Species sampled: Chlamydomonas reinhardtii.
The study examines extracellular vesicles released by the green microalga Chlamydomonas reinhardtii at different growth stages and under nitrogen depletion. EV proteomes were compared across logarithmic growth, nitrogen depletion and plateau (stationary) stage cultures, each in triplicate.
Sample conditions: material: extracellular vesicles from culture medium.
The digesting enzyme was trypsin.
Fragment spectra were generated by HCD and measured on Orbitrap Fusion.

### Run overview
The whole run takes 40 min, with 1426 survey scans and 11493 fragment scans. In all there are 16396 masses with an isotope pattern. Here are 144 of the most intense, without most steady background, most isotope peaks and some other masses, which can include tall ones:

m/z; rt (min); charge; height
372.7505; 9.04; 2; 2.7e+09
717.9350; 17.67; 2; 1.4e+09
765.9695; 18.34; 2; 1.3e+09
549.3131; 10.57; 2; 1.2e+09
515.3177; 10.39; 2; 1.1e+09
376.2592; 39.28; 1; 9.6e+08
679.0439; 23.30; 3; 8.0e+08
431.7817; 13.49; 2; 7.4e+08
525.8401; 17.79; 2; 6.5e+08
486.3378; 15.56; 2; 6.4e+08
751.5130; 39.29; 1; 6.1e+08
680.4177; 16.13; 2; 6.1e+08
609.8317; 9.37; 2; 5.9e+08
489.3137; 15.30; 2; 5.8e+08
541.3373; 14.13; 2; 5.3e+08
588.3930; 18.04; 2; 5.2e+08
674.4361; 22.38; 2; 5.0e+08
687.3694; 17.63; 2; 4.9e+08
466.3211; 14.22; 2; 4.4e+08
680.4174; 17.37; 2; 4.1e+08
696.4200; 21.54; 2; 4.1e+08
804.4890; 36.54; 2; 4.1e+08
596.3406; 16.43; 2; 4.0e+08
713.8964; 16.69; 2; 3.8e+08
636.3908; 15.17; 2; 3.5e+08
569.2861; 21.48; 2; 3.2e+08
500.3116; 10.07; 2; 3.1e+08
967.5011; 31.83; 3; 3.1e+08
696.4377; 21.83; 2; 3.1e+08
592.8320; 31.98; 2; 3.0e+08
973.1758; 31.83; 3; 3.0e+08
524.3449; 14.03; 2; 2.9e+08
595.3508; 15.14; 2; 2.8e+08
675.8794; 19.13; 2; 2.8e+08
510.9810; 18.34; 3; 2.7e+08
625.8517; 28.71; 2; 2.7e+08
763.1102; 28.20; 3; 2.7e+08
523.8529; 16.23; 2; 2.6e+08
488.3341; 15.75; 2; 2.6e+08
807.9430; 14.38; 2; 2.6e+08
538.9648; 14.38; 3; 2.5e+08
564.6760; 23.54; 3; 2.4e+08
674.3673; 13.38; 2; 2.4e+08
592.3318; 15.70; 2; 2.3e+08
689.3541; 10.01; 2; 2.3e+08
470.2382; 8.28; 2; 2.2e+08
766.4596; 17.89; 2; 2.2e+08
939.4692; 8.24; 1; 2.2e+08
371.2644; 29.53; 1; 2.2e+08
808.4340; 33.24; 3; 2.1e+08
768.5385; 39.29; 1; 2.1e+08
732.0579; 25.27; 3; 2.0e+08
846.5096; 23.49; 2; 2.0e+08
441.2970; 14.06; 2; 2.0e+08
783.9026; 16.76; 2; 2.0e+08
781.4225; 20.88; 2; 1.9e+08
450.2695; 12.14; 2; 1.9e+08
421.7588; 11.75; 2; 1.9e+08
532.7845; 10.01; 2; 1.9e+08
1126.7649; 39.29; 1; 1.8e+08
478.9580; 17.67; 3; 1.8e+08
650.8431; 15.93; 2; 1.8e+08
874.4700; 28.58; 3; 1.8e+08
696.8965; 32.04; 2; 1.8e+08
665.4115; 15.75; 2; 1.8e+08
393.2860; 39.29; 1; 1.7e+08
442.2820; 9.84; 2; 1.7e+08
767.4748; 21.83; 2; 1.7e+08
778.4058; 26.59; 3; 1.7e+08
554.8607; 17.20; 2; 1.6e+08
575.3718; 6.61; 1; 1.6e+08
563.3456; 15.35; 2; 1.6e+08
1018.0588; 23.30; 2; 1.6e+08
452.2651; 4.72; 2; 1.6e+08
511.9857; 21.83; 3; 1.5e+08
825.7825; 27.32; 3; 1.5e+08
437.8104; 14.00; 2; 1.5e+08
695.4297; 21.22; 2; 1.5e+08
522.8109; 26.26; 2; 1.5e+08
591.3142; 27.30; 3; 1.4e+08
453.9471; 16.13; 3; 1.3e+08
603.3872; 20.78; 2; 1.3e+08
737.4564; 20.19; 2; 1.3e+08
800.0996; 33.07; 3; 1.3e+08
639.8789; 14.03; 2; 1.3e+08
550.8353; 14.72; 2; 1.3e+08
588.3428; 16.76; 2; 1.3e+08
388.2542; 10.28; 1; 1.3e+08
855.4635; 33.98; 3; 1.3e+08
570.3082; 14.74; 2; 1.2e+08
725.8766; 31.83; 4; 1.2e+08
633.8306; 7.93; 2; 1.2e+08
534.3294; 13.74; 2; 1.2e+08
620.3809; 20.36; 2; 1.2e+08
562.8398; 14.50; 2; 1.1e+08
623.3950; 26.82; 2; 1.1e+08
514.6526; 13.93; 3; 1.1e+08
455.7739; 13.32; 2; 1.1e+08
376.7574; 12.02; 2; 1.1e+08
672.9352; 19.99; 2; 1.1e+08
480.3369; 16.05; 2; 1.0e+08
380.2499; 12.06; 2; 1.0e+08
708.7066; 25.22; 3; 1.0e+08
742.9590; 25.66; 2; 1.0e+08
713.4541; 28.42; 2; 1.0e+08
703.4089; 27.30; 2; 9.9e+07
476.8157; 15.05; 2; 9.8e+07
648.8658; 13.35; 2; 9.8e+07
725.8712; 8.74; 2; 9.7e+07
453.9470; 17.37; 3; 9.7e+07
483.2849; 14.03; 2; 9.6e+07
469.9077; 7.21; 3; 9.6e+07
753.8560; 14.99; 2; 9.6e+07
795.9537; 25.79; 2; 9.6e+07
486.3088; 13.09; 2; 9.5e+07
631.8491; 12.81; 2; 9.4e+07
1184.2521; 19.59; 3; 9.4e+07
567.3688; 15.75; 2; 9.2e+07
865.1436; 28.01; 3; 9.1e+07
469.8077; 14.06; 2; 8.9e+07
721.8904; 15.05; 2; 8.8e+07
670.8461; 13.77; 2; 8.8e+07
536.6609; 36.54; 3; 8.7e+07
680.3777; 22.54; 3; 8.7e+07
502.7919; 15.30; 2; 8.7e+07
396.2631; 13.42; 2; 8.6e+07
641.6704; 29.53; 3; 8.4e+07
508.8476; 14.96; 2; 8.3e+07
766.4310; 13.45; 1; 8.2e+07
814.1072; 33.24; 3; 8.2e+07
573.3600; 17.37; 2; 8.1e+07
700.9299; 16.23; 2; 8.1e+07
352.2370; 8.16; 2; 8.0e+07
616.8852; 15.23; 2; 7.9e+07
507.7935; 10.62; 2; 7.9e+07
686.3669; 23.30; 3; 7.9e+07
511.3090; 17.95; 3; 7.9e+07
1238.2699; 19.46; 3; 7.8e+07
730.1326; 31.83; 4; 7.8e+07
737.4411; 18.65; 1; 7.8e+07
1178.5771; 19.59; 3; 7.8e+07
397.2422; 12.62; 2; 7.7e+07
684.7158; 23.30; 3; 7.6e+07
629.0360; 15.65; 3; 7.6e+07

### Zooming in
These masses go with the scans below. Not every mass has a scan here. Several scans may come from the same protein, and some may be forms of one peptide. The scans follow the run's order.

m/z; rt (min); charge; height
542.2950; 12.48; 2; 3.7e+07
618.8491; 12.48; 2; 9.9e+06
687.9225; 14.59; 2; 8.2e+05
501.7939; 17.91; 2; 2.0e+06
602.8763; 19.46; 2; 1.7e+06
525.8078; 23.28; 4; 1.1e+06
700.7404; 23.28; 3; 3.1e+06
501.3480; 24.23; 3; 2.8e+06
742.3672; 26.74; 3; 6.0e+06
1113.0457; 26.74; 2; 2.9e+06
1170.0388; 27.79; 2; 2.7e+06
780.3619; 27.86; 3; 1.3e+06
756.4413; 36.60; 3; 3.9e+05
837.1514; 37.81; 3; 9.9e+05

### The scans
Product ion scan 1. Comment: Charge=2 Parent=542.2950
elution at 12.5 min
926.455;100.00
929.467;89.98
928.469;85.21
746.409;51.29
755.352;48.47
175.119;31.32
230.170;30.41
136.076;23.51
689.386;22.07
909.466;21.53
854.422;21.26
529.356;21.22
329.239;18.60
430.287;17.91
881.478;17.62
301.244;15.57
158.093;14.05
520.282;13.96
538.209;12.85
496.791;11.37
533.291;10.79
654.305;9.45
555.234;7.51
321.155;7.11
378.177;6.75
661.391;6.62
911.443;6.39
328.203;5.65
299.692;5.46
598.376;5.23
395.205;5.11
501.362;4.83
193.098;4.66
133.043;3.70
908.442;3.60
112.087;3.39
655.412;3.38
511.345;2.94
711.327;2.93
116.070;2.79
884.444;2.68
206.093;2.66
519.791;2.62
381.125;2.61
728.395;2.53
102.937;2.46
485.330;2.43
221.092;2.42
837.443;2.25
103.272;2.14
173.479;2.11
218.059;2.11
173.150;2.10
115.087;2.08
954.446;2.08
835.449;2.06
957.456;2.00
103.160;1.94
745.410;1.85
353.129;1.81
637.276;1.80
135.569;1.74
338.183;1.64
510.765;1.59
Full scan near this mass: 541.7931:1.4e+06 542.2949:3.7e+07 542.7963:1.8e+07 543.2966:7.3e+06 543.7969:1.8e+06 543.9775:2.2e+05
Possible identities: {"[+229.1629]-VTVC[+57.0215]GYR": 0.99}
Protein: Peptidase M11 gametolysin domain-containing protein (CHLRE_05g232600v5, A0A2K3DRV8)
What each peak is:
mz,ion
112.087,immonium R-NH3
133.043,immonium C(cam)
136.076,immonium Y
158.093,y1-NH3
175.119,y1
193.098,internal GY-CO
218.059,internal C[+57.0215]G
221.092,internal GY
230.170,cleaved tag
301.244,a1
321.155,y2-NH3
329.239,b1
338.183,y2
378.177,y6++
381.125,internal C[+57.0215]GY
395.205,y3
430.287,b2
501.362,a3
511.345,b3-H2O
529.356,b3
533.291,precursor-H2O++
538.209,y4-NH3
555.234,y4
637.276,y5-NH3
654.305,y5
661.391,a4
689.386,b4
728.395,b5-H2O
746.409,b5
755.352,y6
881.478,a6
909.466,b6

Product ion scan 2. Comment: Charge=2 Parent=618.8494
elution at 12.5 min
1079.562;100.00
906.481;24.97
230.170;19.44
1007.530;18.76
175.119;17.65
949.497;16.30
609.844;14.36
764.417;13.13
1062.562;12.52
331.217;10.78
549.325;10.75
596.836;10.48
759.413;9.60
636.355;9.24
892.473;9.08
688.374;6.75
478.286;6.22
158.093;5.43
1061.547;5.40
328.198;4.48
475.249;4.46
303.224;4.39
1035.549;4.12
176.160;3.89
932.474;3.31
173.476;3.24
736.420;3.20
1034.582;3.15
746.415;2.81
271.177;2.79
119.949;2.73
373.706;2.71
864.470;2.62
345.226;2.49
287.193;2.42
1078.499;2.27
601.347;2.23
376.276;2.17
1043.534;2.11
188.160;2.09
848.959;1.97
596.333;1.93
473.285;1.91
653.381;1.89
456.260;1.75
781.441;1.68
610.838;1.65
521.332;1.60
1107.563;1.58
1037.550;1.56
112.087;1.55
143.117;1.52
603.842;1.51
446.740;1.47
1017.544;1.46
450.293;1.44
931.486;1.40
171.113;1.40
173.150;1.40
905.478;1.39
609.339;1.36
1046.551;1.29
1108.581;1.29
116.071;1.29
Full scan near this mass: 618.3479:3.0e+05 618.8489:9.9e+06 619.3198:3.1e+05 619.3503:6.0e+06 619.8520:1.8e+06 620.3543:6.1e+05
Possible identities: {"[+229.1629]-TFASQQGLR": 0.99}
Protein: C2H2-type domain-containing protein (CHLRE_03g152150v5, A8J2L0)
What each peak is:
mz,ion
112.087,immonium R-NH3
143.117,internal GL-CO
158.093,y1-NH3
171.113,internal GL
175.119,y1
230.170,cleaved tag
271.177,y2-NH3
303.224,a1
328.198,y3-NH3
331.217,b1
345.226,y3
450.293,a2
456.260,y4-NH3
473.285,y4
478.286,b2
521.332,a3
549.325,b3
601.347,y5
609.844,precursor-H2O++
636.355,b4
688.374,y6
736.420,a5
759.413,y7
764.417,b5
892.473,b6
906.481,y8
931.486,b7-H2O
932.474,b7-NH3
949.497,b7

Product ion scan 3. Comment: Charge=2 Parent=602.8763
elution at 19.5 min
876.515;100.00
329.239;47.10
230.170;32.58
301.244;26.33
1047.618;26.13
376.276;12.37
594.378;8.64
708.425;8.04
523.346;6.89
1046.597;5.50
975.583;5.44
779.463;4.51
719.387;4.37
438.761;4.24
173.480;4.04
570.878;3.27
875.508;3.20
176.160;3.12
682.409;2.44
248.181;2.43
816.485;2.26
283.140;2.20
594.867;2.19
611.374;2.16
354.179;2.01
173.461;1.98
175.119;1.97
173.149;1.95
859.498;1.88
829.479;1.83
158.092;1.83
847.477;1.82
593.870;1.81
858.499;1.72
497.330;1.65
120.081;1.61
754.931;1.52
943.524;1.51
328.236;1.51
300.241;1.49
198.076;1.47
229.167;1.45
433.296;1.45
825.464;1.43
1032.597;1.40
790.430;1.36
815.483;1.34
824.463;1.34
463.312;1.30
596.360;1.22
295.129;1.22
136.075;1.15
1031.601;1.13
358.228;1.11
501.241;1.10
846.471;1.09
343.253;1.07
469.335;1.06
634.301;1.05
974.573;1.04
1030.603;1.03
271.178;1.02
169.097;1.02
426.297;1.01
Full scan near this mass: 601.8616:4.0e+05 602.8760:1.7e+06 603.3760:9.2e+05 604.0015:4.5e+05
Possible identities: {"[+229.1629]-VPANAFK[+229.1629]": 0.99}
Protein: Brix domain-containing protein (CHLRE_10g450879v5, A0A2K3DB62)
What each peak is:
mz,ion
120.081,immonium F
169.097,internal PA
230.170,cleaved tag
283.140,internal PAN
301.244,a1
329.239,b1
354.179,internal PANA
376.276,y1
438.761,y6++
469.335,a3
497.330,b3
523.346,y2
593.870,precursor-H2O++
594.378,y3
611.374,b4
682.409,b5
708.425,y4
779.463,y5
829.479,b6
876.515,y6

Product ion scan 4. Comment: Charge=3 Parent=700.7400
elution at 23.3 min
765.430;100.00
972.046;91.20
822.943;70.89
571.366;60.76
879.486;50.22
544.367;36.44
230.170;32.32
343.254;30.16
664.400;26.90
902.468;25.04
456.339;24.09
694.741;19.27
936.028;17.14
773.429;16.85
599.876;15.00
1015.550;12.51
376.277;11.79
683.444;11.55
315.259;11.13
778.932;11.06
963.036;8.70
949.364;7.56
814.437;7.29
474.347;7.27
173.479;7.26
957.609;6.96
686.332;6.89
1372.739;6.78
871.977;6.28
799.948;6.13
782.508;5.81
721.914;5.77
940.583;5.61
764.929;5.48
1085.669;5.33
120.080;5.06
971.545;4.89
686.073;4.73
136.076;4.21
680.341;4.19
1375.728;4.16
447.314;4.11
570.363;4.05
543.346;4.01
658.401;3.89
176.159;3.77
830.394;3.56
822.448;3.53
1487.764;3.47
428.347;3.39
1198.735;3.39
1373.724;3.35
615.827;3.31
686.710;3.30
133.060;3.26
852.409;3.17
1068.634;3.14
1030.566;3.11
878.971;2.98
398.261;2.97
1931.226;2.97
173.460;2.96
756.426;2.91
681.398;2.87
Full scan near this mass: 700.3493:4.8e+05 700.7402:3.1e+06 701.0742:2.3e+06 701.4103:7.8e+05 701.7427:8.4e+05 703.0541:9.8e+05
Possible identities: {"[+229.1629]-LIN[+0.9840]SDEIQSAVRPAK[+229.1629]": 0.99}
Protein: Large ribosomal subunit protein uL4 C-terminal domain-containing protein (CHLRE_09g397697v5, A8J0I0)
What each peak is:
mz,ion
230.170,cleaved tag
315.259,a1
343.254,b1
376.277,y1
428.347,a2
447.314,y2
456.339,b2
544.367,y3
571.366,b3
599.876,y9++
658.401,b4
664.400,y10++
683.444,y4-NH3
694.741,precursor-H2O+++
721.914,y11++
756.426,y12-H2O++
765.430,y12++
773.429,b5
778.932,b12++
782.508,y5-NH3
814.437,y13-NH3++
822.943,y13++
879.486,y14++
902.468,b6
940.583,y7-NH3
957.609,y7
1015.550,b7
1068.634,y8-NH3
1085.669,y8

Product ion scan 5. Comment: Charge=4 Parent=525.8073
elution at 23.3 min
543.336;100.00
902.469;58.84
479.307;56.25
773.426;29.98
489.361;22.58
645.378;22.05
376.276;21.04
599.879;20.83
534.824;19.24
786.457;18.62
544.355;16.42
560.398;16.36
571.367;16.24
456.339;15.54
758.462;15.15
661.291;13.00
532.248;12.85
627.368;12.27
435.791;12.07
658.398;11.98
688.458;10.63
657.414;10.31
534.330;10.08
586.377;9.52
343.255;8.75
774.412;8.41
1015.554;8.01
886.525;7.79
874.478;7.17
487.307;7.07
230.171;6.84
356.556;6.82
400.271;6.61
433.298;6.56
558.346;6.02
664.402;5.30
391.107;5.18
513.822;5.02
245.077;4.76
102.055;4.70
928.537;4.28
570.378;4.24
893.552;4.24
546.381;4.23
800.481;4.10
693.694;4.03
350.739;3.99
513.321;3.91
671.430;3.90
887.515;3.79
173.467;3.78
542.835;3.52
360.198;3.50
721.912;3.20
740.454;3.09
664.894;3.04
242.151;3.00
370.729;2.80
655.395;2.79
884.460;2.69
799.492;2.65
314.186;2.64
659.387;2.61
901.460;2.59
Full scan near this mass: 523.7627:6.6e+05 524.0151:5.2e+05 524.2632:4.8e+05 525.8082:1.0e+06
Same neutral mass as scan 4, at another charge and at about the same time. The peaks in common include that scan's b4, b5, b6, b7, y1, y9++, y10++ and y11++.
Possible identities: {"[+229.1629]-LIN[+0.9840]SDEIQSAVRPAK[+229.1629]": 0.98}
Protein: Large ribosomal subunit protein uL4 C-terminal domain-containing protein (CHLRE_09g397697v5, A8J0I0)
What each peak is:
mz,ion
102.055,immonium E
230.171,cleaved tag
242.151,internal IQ
245.077,internal DE
343.255,b1
350.739,y4++
376.276,y1
400.271,y5++
435.791,y6++
456.339,b2
479.307,y7++
534.330,y8-H2O++
534.824,y8-NH3++
543.336,y8++
571.367,b3
599.879,y9++
655.395,y10-H2O++
658.398,b4
664.402,y10++
721.912,y11++
773.426,b5
874.478,a6
884.460,b6-H2O
902.469,b6
1015.554,b7

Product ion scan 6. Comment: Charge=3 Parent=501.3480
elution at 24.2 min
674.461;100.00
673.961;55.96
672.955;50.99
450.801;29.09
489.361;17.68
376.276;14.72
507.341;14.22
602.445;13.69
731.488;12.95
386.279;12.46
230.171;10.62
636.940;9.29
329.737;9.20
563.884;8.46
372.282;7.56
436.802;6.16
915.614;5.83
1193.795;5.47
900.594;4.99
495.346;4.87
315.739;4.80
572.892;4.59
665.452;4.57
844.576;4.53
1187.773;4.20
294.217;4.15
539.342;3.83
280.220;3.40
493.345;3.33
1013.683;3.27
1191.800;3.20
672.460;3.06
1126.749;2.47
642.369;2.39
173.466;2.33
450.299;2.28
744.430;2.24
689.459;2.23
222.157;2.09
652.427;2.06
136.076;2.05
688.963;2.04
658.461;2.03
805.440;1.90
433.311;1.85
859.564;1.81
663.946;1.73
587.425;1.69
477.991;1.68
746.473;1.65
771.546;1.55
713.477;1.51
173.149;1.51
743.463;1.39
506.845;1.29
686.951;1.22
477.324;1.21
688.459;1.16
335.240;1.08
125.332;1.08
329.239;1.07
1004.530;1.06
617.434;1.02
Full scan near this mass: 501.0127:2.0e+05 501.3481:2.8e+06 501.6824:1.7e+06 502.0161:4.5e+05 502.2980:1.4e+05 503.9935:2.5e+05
Possible identities: {"[+229.1629]-K[+229.1629]ALEILK[+229.1629]": 0.99}
Protein: Large ribosomal subunit protein uL4 C-terminal domain-containing protein (CHLRE_09g397697v5, A8J0I0)
What each peak is:
mz,ion
230.171,cleaved tag
294.217,b1++
329.737,b2++
376.276,y1
386.279,b3++
450.801,b4++
489.361,y2
495.346,precursor-H2O+++
507.341,b5++
563.884,b6++
587.425,b1
602.445,y3
658.461,b2
713.477,y4-H2O
731.488,y4
771.546,b3
844.576,y5
900.594,b4
915.614,y6
1013.683,b5
1126.749,b6

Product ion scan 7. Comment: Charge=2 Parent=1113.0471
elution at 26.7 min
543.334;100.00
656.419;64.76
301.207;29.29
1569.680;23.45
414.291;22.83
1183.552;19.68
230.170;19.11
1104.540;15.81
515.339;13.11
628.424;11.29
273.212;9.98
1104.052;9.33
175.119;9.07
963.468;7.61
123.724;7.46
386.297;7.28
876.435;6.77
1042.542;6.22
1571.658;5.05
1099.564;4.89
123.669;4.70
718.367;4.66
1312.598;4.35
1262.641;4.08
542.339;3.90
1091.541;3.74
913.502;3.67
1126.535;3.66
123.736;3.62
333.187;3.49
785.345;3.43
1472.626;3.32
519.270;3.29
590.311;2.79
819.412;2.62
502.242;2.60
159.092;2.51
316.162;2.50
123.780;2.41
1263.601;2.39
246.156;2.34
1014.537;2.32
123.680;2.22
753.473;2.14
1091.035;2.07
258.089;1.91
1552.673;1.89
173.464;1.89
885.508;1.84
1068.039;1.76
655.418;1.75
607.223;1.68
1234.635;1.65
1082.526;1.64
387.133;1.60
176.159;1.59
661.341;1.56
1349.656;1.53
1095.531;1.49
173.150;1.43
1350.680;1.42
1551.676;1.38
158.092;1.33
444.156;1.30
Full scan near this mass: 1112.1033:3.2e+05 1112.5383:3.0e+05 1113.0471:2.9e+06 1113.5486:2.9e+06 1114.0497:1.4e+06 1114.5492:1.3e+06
Possible identities: {"[+229.1629]-ALELPC[+57.0215]EGYSGTGAAWSAR": 0.99}
Protein: Peptidase M11 gametolysin domain-containing protein (CHLRE_05g232600v5, A0A2K3DRV8)
What each peak is:
mz,ion
158.092,y1-NH3
159.092,immonium W
175.119,y1
230.170,cleaved tag
246.156,y2
258.089,internal PC[+57.0215]
273.212,a1
301.207,b1
316.162,y3-NH3
333.187,y3
386.297,a2
387.133,internal PC[+57.0215]E
414.291,b2
444.156,internal PC[+57.0215]EG
502.242,y4-NH3
515.339,a3
519.270,y4
543.334,b3
590.311,y5
607.223,internal PC[+57.0215]EGY
628.424,a4
656.419,b4
661.341,y6
718.367,y7
753.473,b5
785.345,y15++
819.412,y8
876.435,y9
885.508,a6
913.502,b6
963.468,y10
1042.542,b7
1099.564,b8
1104.052,precursor-H2O++
1104.540,precursor-NH3++
1126.535,y11
1183.552,y12
1234.635,a9
1262.641,b9
1312.598,y13
1349.656,b10
1472.626,y14
1551.676,y15-H2O
1552.673,y15-NH3
1569.680,y15

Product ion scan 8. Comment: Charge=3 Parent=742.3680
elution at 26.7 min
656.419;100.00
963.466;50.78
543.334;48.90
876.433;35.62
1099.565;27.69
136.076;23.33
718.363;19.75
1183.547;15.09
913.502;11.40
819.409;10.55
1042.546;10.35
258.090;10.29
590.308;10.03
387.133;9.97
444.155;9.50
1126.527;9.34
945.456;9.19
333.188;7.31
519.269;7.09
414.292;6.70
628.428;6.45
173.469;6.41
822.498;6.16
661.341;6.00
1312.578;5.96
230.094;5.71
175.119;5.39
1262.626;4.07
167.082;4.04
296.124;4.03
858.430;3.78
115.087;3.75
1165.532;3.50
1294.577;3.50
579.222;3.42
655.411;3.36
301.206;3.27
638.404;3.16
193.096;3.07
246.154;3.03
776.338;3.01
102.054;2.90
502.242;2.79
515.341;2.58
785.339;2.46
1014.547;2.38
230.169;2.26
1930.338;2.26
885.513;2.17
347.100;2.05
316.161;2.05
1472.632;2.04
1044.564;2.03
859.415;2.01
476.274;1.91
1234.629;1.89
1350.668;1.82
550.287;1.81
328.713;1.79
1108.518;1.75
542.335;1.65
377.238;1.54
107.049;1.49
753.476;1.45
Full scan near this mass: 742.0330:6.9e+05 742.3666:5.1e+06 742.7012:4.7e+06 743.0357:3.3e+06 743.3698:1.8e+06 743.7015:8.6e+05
The same neutral mass as scan 7, at another charge and at about the same time. Shared peaks include that scan's y8, y9, y10, y11, y12, y13, y14 and y15++.
Possible identities: {"[+229.1629]-ALELPC[+57.0215]EGYSGTGAAWSAR": 0.99}
Protein: Peptidase M11 gametolysin domain-containing protein (CHLRE_05g232600v5, A0A2K3DRV8)
What each peak is:
mz,ion
102.054,immonium E
136.076,immonium Y
175.119,y1
230.094,internal PC[+57.0215]-CO
230.169,cleaved tag
246.154,y2
258.090,internal PC[+57.0215]
301.206,b1
316.161,y3-NH3
333.188,y3
347.100,internal C[+57.0215]EG
387.133,internal PC[+57.0215]E
414.292,b2
444.155,internal PC[+57.0215]EG
502.242,y4-NH3
515.341,a3
519.269,y4
543.334,b3
590.308,y5
628.428,a4
638.404,b4-H2O
656.419,b4
661.341,y6
718.363,y7
753.476,b5
776.338,y15-H2O++
785.339,y15++
819.409,y8
858.430,y9-H2O
859.415,y9-NH3
876.433,y9
913.502,b6
945.456,y10-H2O
963.466,y10
1014.547,a7
1042.546,b7
1099.565,b8
1108.518,y11-H2O
1126.527,y11
1165.532,y12-H2O
1183.547,y12
1234.629,a9
1262.626,b9
1294.577,y13-H2O
1312.578,y13
1472.632,y14

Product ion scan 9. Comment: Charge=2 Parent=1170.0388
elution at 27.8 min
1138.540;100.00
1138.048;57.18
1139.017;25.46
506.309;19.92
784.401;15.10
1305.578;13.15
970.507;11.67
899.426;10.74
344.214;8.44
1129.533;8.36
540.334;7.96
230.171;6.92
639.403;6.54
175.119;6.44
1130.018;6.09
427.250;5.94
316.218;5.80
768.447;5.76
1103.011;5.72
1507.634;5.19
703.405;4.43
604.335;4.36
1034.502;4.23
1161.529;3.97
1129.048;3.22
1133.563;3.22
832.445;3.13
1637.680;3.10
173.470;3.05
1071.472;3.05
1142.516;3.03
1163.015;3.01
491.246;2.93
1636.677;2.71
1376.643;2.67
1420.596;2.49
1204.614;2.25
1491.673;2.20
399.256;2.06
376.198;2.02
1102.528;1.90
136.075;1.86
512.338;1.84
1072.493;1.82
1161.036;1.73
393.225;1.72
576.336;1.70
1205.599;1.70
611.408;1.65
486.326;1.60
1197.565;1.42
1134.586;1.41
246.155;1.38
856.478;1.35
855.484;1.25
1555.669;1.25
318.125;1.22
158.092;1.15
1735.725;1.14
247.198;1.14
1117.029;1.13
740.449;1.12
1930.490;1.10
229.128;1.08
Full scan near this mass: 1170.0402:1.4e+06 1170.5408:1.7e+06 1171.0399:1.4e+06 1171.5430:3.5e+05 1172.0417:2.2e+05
Possible identities: {"[+229.1629]-NM[+15.9949]LVESDYAGDDYDLFAR": 0.99}
Protein: Large ribosomal subunit protein uL4 C-terminal domain-containing protein (CHLRE_09g397697v5, A8J0I0)
What each peak is:
mz,ion
136.075,immonium Y
158.092,y1-NH3
175.119,y1
229.128,y2-NH3
230.171,cleaved tag
246.155,y2
316.218,a1
344.214,b1
376.198,y3-NH3
393.225,y3
427.250,b2-CH4SO
491.246,b2
506.309,y4
540.334,b3-CH4SO
576.336,a3
604.335,b3
639.403,b4-CH4SO
703.405,b4
768.447,b5-CH4SO
784.401,y6
832.445,b5
899.426,y7
970.507,b7-CH4SO
1034.502,b7
1071.472,y9
1133.563,b8-CH4SO
1142.516,y10
1161.036,precursor-H2O++
1161.529,precursor-NH3++
1197.565,b8
1305.578,y11
1420.596,y12
1491.673,b12-CH4SO
1507.634,y13
1555.669,b12
1636.677,y14
1637.680,y14 isotope
1735.725,y15

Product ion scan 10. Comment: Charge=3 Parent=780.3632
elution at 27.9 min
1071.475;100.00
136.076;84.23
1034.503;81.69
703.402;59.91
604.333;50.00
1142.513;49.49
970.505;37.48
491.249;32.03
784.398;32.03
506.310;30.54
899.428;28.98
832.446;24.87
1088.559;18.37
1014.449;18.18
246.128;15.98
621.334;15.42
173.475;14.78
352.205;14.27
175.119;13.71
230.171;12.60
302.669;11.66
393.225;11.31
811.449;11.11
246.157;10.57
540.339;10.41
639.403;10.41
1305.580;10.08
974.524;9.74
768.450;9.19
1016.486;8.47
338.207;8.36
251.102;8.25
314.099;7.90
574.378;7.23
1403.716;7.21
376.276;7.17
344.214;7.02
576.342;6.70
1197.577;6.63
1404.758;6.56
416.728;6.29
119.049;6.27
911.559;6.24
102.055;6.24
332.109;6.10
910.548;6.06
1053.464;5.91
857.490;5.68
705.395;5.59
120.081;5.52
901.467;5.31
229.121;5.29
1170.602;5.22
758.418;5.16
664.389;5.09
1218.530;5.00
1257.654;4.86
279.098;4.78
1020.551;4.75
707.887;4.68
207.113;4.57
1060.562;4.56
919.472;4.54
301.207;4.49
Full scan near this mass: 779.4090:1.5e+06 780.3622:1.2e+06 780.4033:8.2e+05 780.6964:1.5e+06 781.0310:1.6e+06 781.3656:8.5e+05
The same neutral mass as scan 9, at another charge and at about the same time. The peaks in common include that scan's y2, y3, y4, y6, y7, y9, y10 and y11.
Possible identities: {"[+229.1629]-NM[+15.9949]LVESDYAGDDYDLFAR": 0.99}
Protein: Large ribosomal subunit protein uL4 C-terminal domain-containing protein (CHLRE_09g397697v5, A8J0I0)
What each peak is:
mz,ion
102.055,immonium E
120.081,immonium F
136.076,immonium Y
175.119,y1
229.121,internal VE
230.171,cleaved tag
246.157,y2
251.102,internal DY-CO
279.098,internal DY
314.099,internal ESD-H2O
332.109,internal ESD
344.214,b1
393.225,y3
491.249,b2
506.310,y4
540.339,b3-CH4SO
576.342,a3
604.333,b3
621.334,y5
639.403,b4-CH4SO
703.402,b4
768.450,b5-CH4SO
784.398,y6
832.446,b5
899.428,y7
901.467,b6-H2O
919.472,b6
970.505,b7-CH4SO
1014.449,y8
1016.486,b7-H2O
1034.503,b7
1053.464,y9-H2O
1071.475,y9
1142.513,y10
1197.577,b8
1305.580,y11

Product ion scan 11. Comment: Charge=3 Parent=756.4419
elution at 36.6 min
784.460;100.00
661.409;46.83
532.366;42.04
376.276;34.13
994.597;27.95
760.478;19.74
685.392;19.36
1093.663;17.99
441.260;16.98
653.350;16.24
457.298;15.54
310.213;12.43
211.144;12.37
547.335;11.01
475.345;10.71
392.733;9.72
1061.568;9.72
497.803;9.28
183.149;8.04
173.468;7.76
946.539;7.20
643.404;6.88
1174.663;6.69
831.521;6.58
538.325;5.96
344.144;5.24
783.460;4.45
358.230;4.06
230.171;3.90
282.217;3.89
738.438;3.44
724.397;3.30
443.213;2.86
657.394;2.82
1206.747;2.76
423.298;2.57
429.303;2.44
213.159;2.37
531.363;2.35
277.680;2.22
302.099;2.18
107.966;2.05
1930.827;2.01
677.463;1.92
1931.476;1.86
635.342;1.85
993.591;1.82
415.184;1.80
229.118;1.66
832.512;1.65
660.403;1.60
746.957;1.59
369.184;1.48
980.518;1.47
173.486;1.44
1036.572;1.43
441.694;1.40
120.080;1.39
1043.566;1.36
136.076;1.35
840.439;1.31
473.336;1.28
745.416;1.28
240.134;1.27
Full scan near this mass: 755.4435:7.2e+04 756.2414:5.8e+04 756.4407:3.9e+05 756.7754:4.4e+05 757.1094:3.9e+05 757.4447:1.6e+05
Possible identities: {"[+229.1629]-QVPMVPLVLDDAVEGVK[+229.1629]": 0.99}
Protein: Large ribosomal subunit protein uL4 C-terminal domain-containing protein (CHLRE_09g397697v5, A8J0I0)
What each peak is:
mz,ion
183.149,internal PL-CO
211.144,internal PL
213.159,internal LV
229.118,internal LD
230.171,cleaved tag
302.099,internal DDA
310.213,internal VPL
344.144,internal LDD
358.230,b1
376.276,y1
415.184,internal LDDA
423.298,internal PLVL
429.303,a2
443.213,internal VLDD
457.298,b2
475.345,y2
532.366,y3
538.325,internal PLVLD
643.404,y4-H2O
653.350,internal PLVLDD
657.394,a4
661.409,y4
685.392,b4
760.478,y5
783.460,y13-NH3++
784.460,b5
831.521,y6
946.539,y7
994.597,b7
1043.566,y8-H2O
1061.568,y8
1093.663,b8
1174.663,y9
1206.747,b9

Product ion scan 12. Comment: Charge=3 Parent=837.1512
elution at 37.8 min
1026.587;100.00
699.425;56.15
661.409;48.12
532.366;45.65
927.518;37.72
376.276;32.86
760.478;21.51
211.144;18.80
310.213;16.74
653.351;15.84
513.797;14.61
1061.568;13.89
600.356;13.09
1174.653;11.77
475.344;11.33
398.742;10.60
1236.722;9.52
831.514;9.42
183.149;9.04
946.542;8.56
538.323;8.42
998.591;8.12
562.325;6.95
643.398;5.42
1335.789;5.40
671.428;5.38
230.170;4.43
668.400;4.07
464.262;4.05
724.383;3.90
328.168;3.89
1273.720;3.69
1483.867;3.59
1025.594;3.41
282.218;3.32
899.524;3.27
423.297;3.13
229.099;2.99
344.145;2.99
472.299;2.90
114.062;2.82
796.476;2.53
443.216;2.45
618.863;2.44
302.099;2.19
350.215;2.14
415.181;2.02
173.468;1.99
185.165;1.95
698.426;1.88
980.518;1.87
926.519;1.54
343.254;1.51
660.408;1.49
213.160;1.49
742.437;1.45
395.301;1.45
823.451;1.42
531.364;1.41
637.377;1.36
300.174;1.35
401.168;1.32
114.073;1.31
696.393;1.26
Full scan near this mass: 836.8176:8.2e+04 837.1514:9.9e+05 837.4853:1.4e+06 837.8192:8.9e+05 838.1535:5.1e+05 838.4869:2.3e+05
Relative to scan 11, the neutral mass is about 242.13 Da heavier. Shared peaks include that scan's y2, y3, y4, y5, y6, y7, y8 and y9. Shifted by that mass: scan 11's b1 to 600.356 (b3 here), b2 to 699.425 (b4 here), b4 to 927.518 (b6 here), b5 to 1026.587 (b7 here), b7 to 1236.722 (b9 here).
Possible identities: {"[+229.1629]-IEQVPMVPLVLDDAVEGVK[+229.1629]": 0.99}
Protein: Large ribosomal subunit protein uL4 C-terminal domain-containing protein (CHLRE_09g397697v5, A8J0I0)
What each peak is:
mz,ion
183.149,internal PL-CO
185.165,internal LV-CO
211.144,internal PL
213.160,internal LV
229.099,internal PM
230.170,cleaved tag
302.099,internal DDA
310.213,internal VPL
328.168,internal VPM
343.254,b1
344.145,internal LDD
376.276,y1
401.168,internal DDAV
415.181,internal LDDA
423.297,internal PLVL
443.216,internal VLDD
472.299,b2
475.344,y2
532.366,y3
538.323,internal PLVLD
600.356,b3
637.377,internal PMVPLV
643.398,y4-H2O
653.351,internal PLVLDD
661.409,y4
671.428,a4
699.425,b4
742.437,y12++
760.478,y5
796.476,b5
831.514,y6
899.524,a6
927.518,b6
946.542,y7
998.591,a7
1026.587,b7
1061.568,y8
1174.653,y9
1236.722,b9
1273.720,y10
1335.789,b10
1483.867,y12

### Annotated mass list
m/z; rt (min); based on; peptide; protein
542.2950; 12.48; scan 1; [+229.1629]-VTVC[+57.0215]GYR; Peptidase M11 gametolysin domain-containing protein (A0A2K3DRV8)
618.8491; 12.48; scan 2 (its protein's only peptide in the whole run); [+229.1629]-TFASQQGLR; C2H2-type domain-containing protein (A8J2L0) (rests on one peptide)
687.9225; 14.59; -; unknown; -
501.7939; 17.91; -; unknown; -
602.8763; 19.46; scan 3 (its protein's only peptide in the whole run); [+229.1629]-VPANAFK[+229.1629]; Brix domain-containing protein (A0A2K3DB62) (rests on one peptide)
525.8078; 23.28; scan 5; [+229.1629]-LIN[+0.9840]SDEIQSAVRPAK[+229.1629]; Large ribosomal subunit protein uL4 C-terminal domain-containing protein (A8J0I0)
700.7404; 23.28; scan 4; [+229.1629]-LIN[+0.9840]SDEIQSAVRPAK[+229.1629]; Large ribosomal subunit protein uL4 C-terminal domain-containing protein (A8J0I0)
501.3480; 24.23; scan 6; [+229.1629]-K[+229.1629]ALEILK[+229.1629]; Large ribosomal subunit protein uL4 C-terminal domain-containing protein (A8J0I0)
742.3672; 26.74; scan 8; [+229.1629]-ALELPC[+57.0215]EGYSGTGAAWSAR; Peptidase M11 gametolysin domain-containing protein (A0A2K3DRV8)
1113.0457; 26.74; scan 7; [+229.1629]-ALELPC[+57.0215]EGYSGTGAAWSAR; Peptidase M11 gametolysin domain-containing protein (A0A2K3DRV8)
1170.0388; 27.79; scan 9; [+229.1629]-NM[+15.9949]LVESDYAGDDYDLFAR; Large ribosomal subunit protein uL4 C-terminal domain-containing protein (A8J0I0)
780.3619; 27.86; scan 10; [+229.1629]-NM[+15.9949]LVESDYAGDDYDLFAR; Large ribosomal subunit protein uL4 C-terminal domain-containing protein (A8J0I0)
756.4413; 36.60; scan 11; [+229.1629]-QVPMVPLVLDDAVEGVK[+229.1629]; Large ribosomal subunit protein uL4 C-terminal domain-containing protein (A8J0I0)
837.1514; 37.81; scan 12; [+229.1629]-IEQVPMVPLVLDDAVEGVK[+229.1629]; Large ribosomal subunit protein uL4 C-terminal domain-containing protein (A8J0I0)

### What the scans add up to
- Scans 1, 7 and 8: 2 peptides of Peptidase M11 gametolysin domain-containing protein (CHLRE_05g232600v5, A0A2K3DRV8). These scans cover residues 209-227 and 517-523 of its 554 residues.
- Scans 4, 5, 6, 9, 10, 11 and 12: 5 peptides of Large ribosomal subunit protein uL4 C-terminal domain-containing protein (CHLRE_09g397697v5, A8J0I0). These scans cover residues 144-162, 166-172, 292-306 and 382-399 of its 410 residues.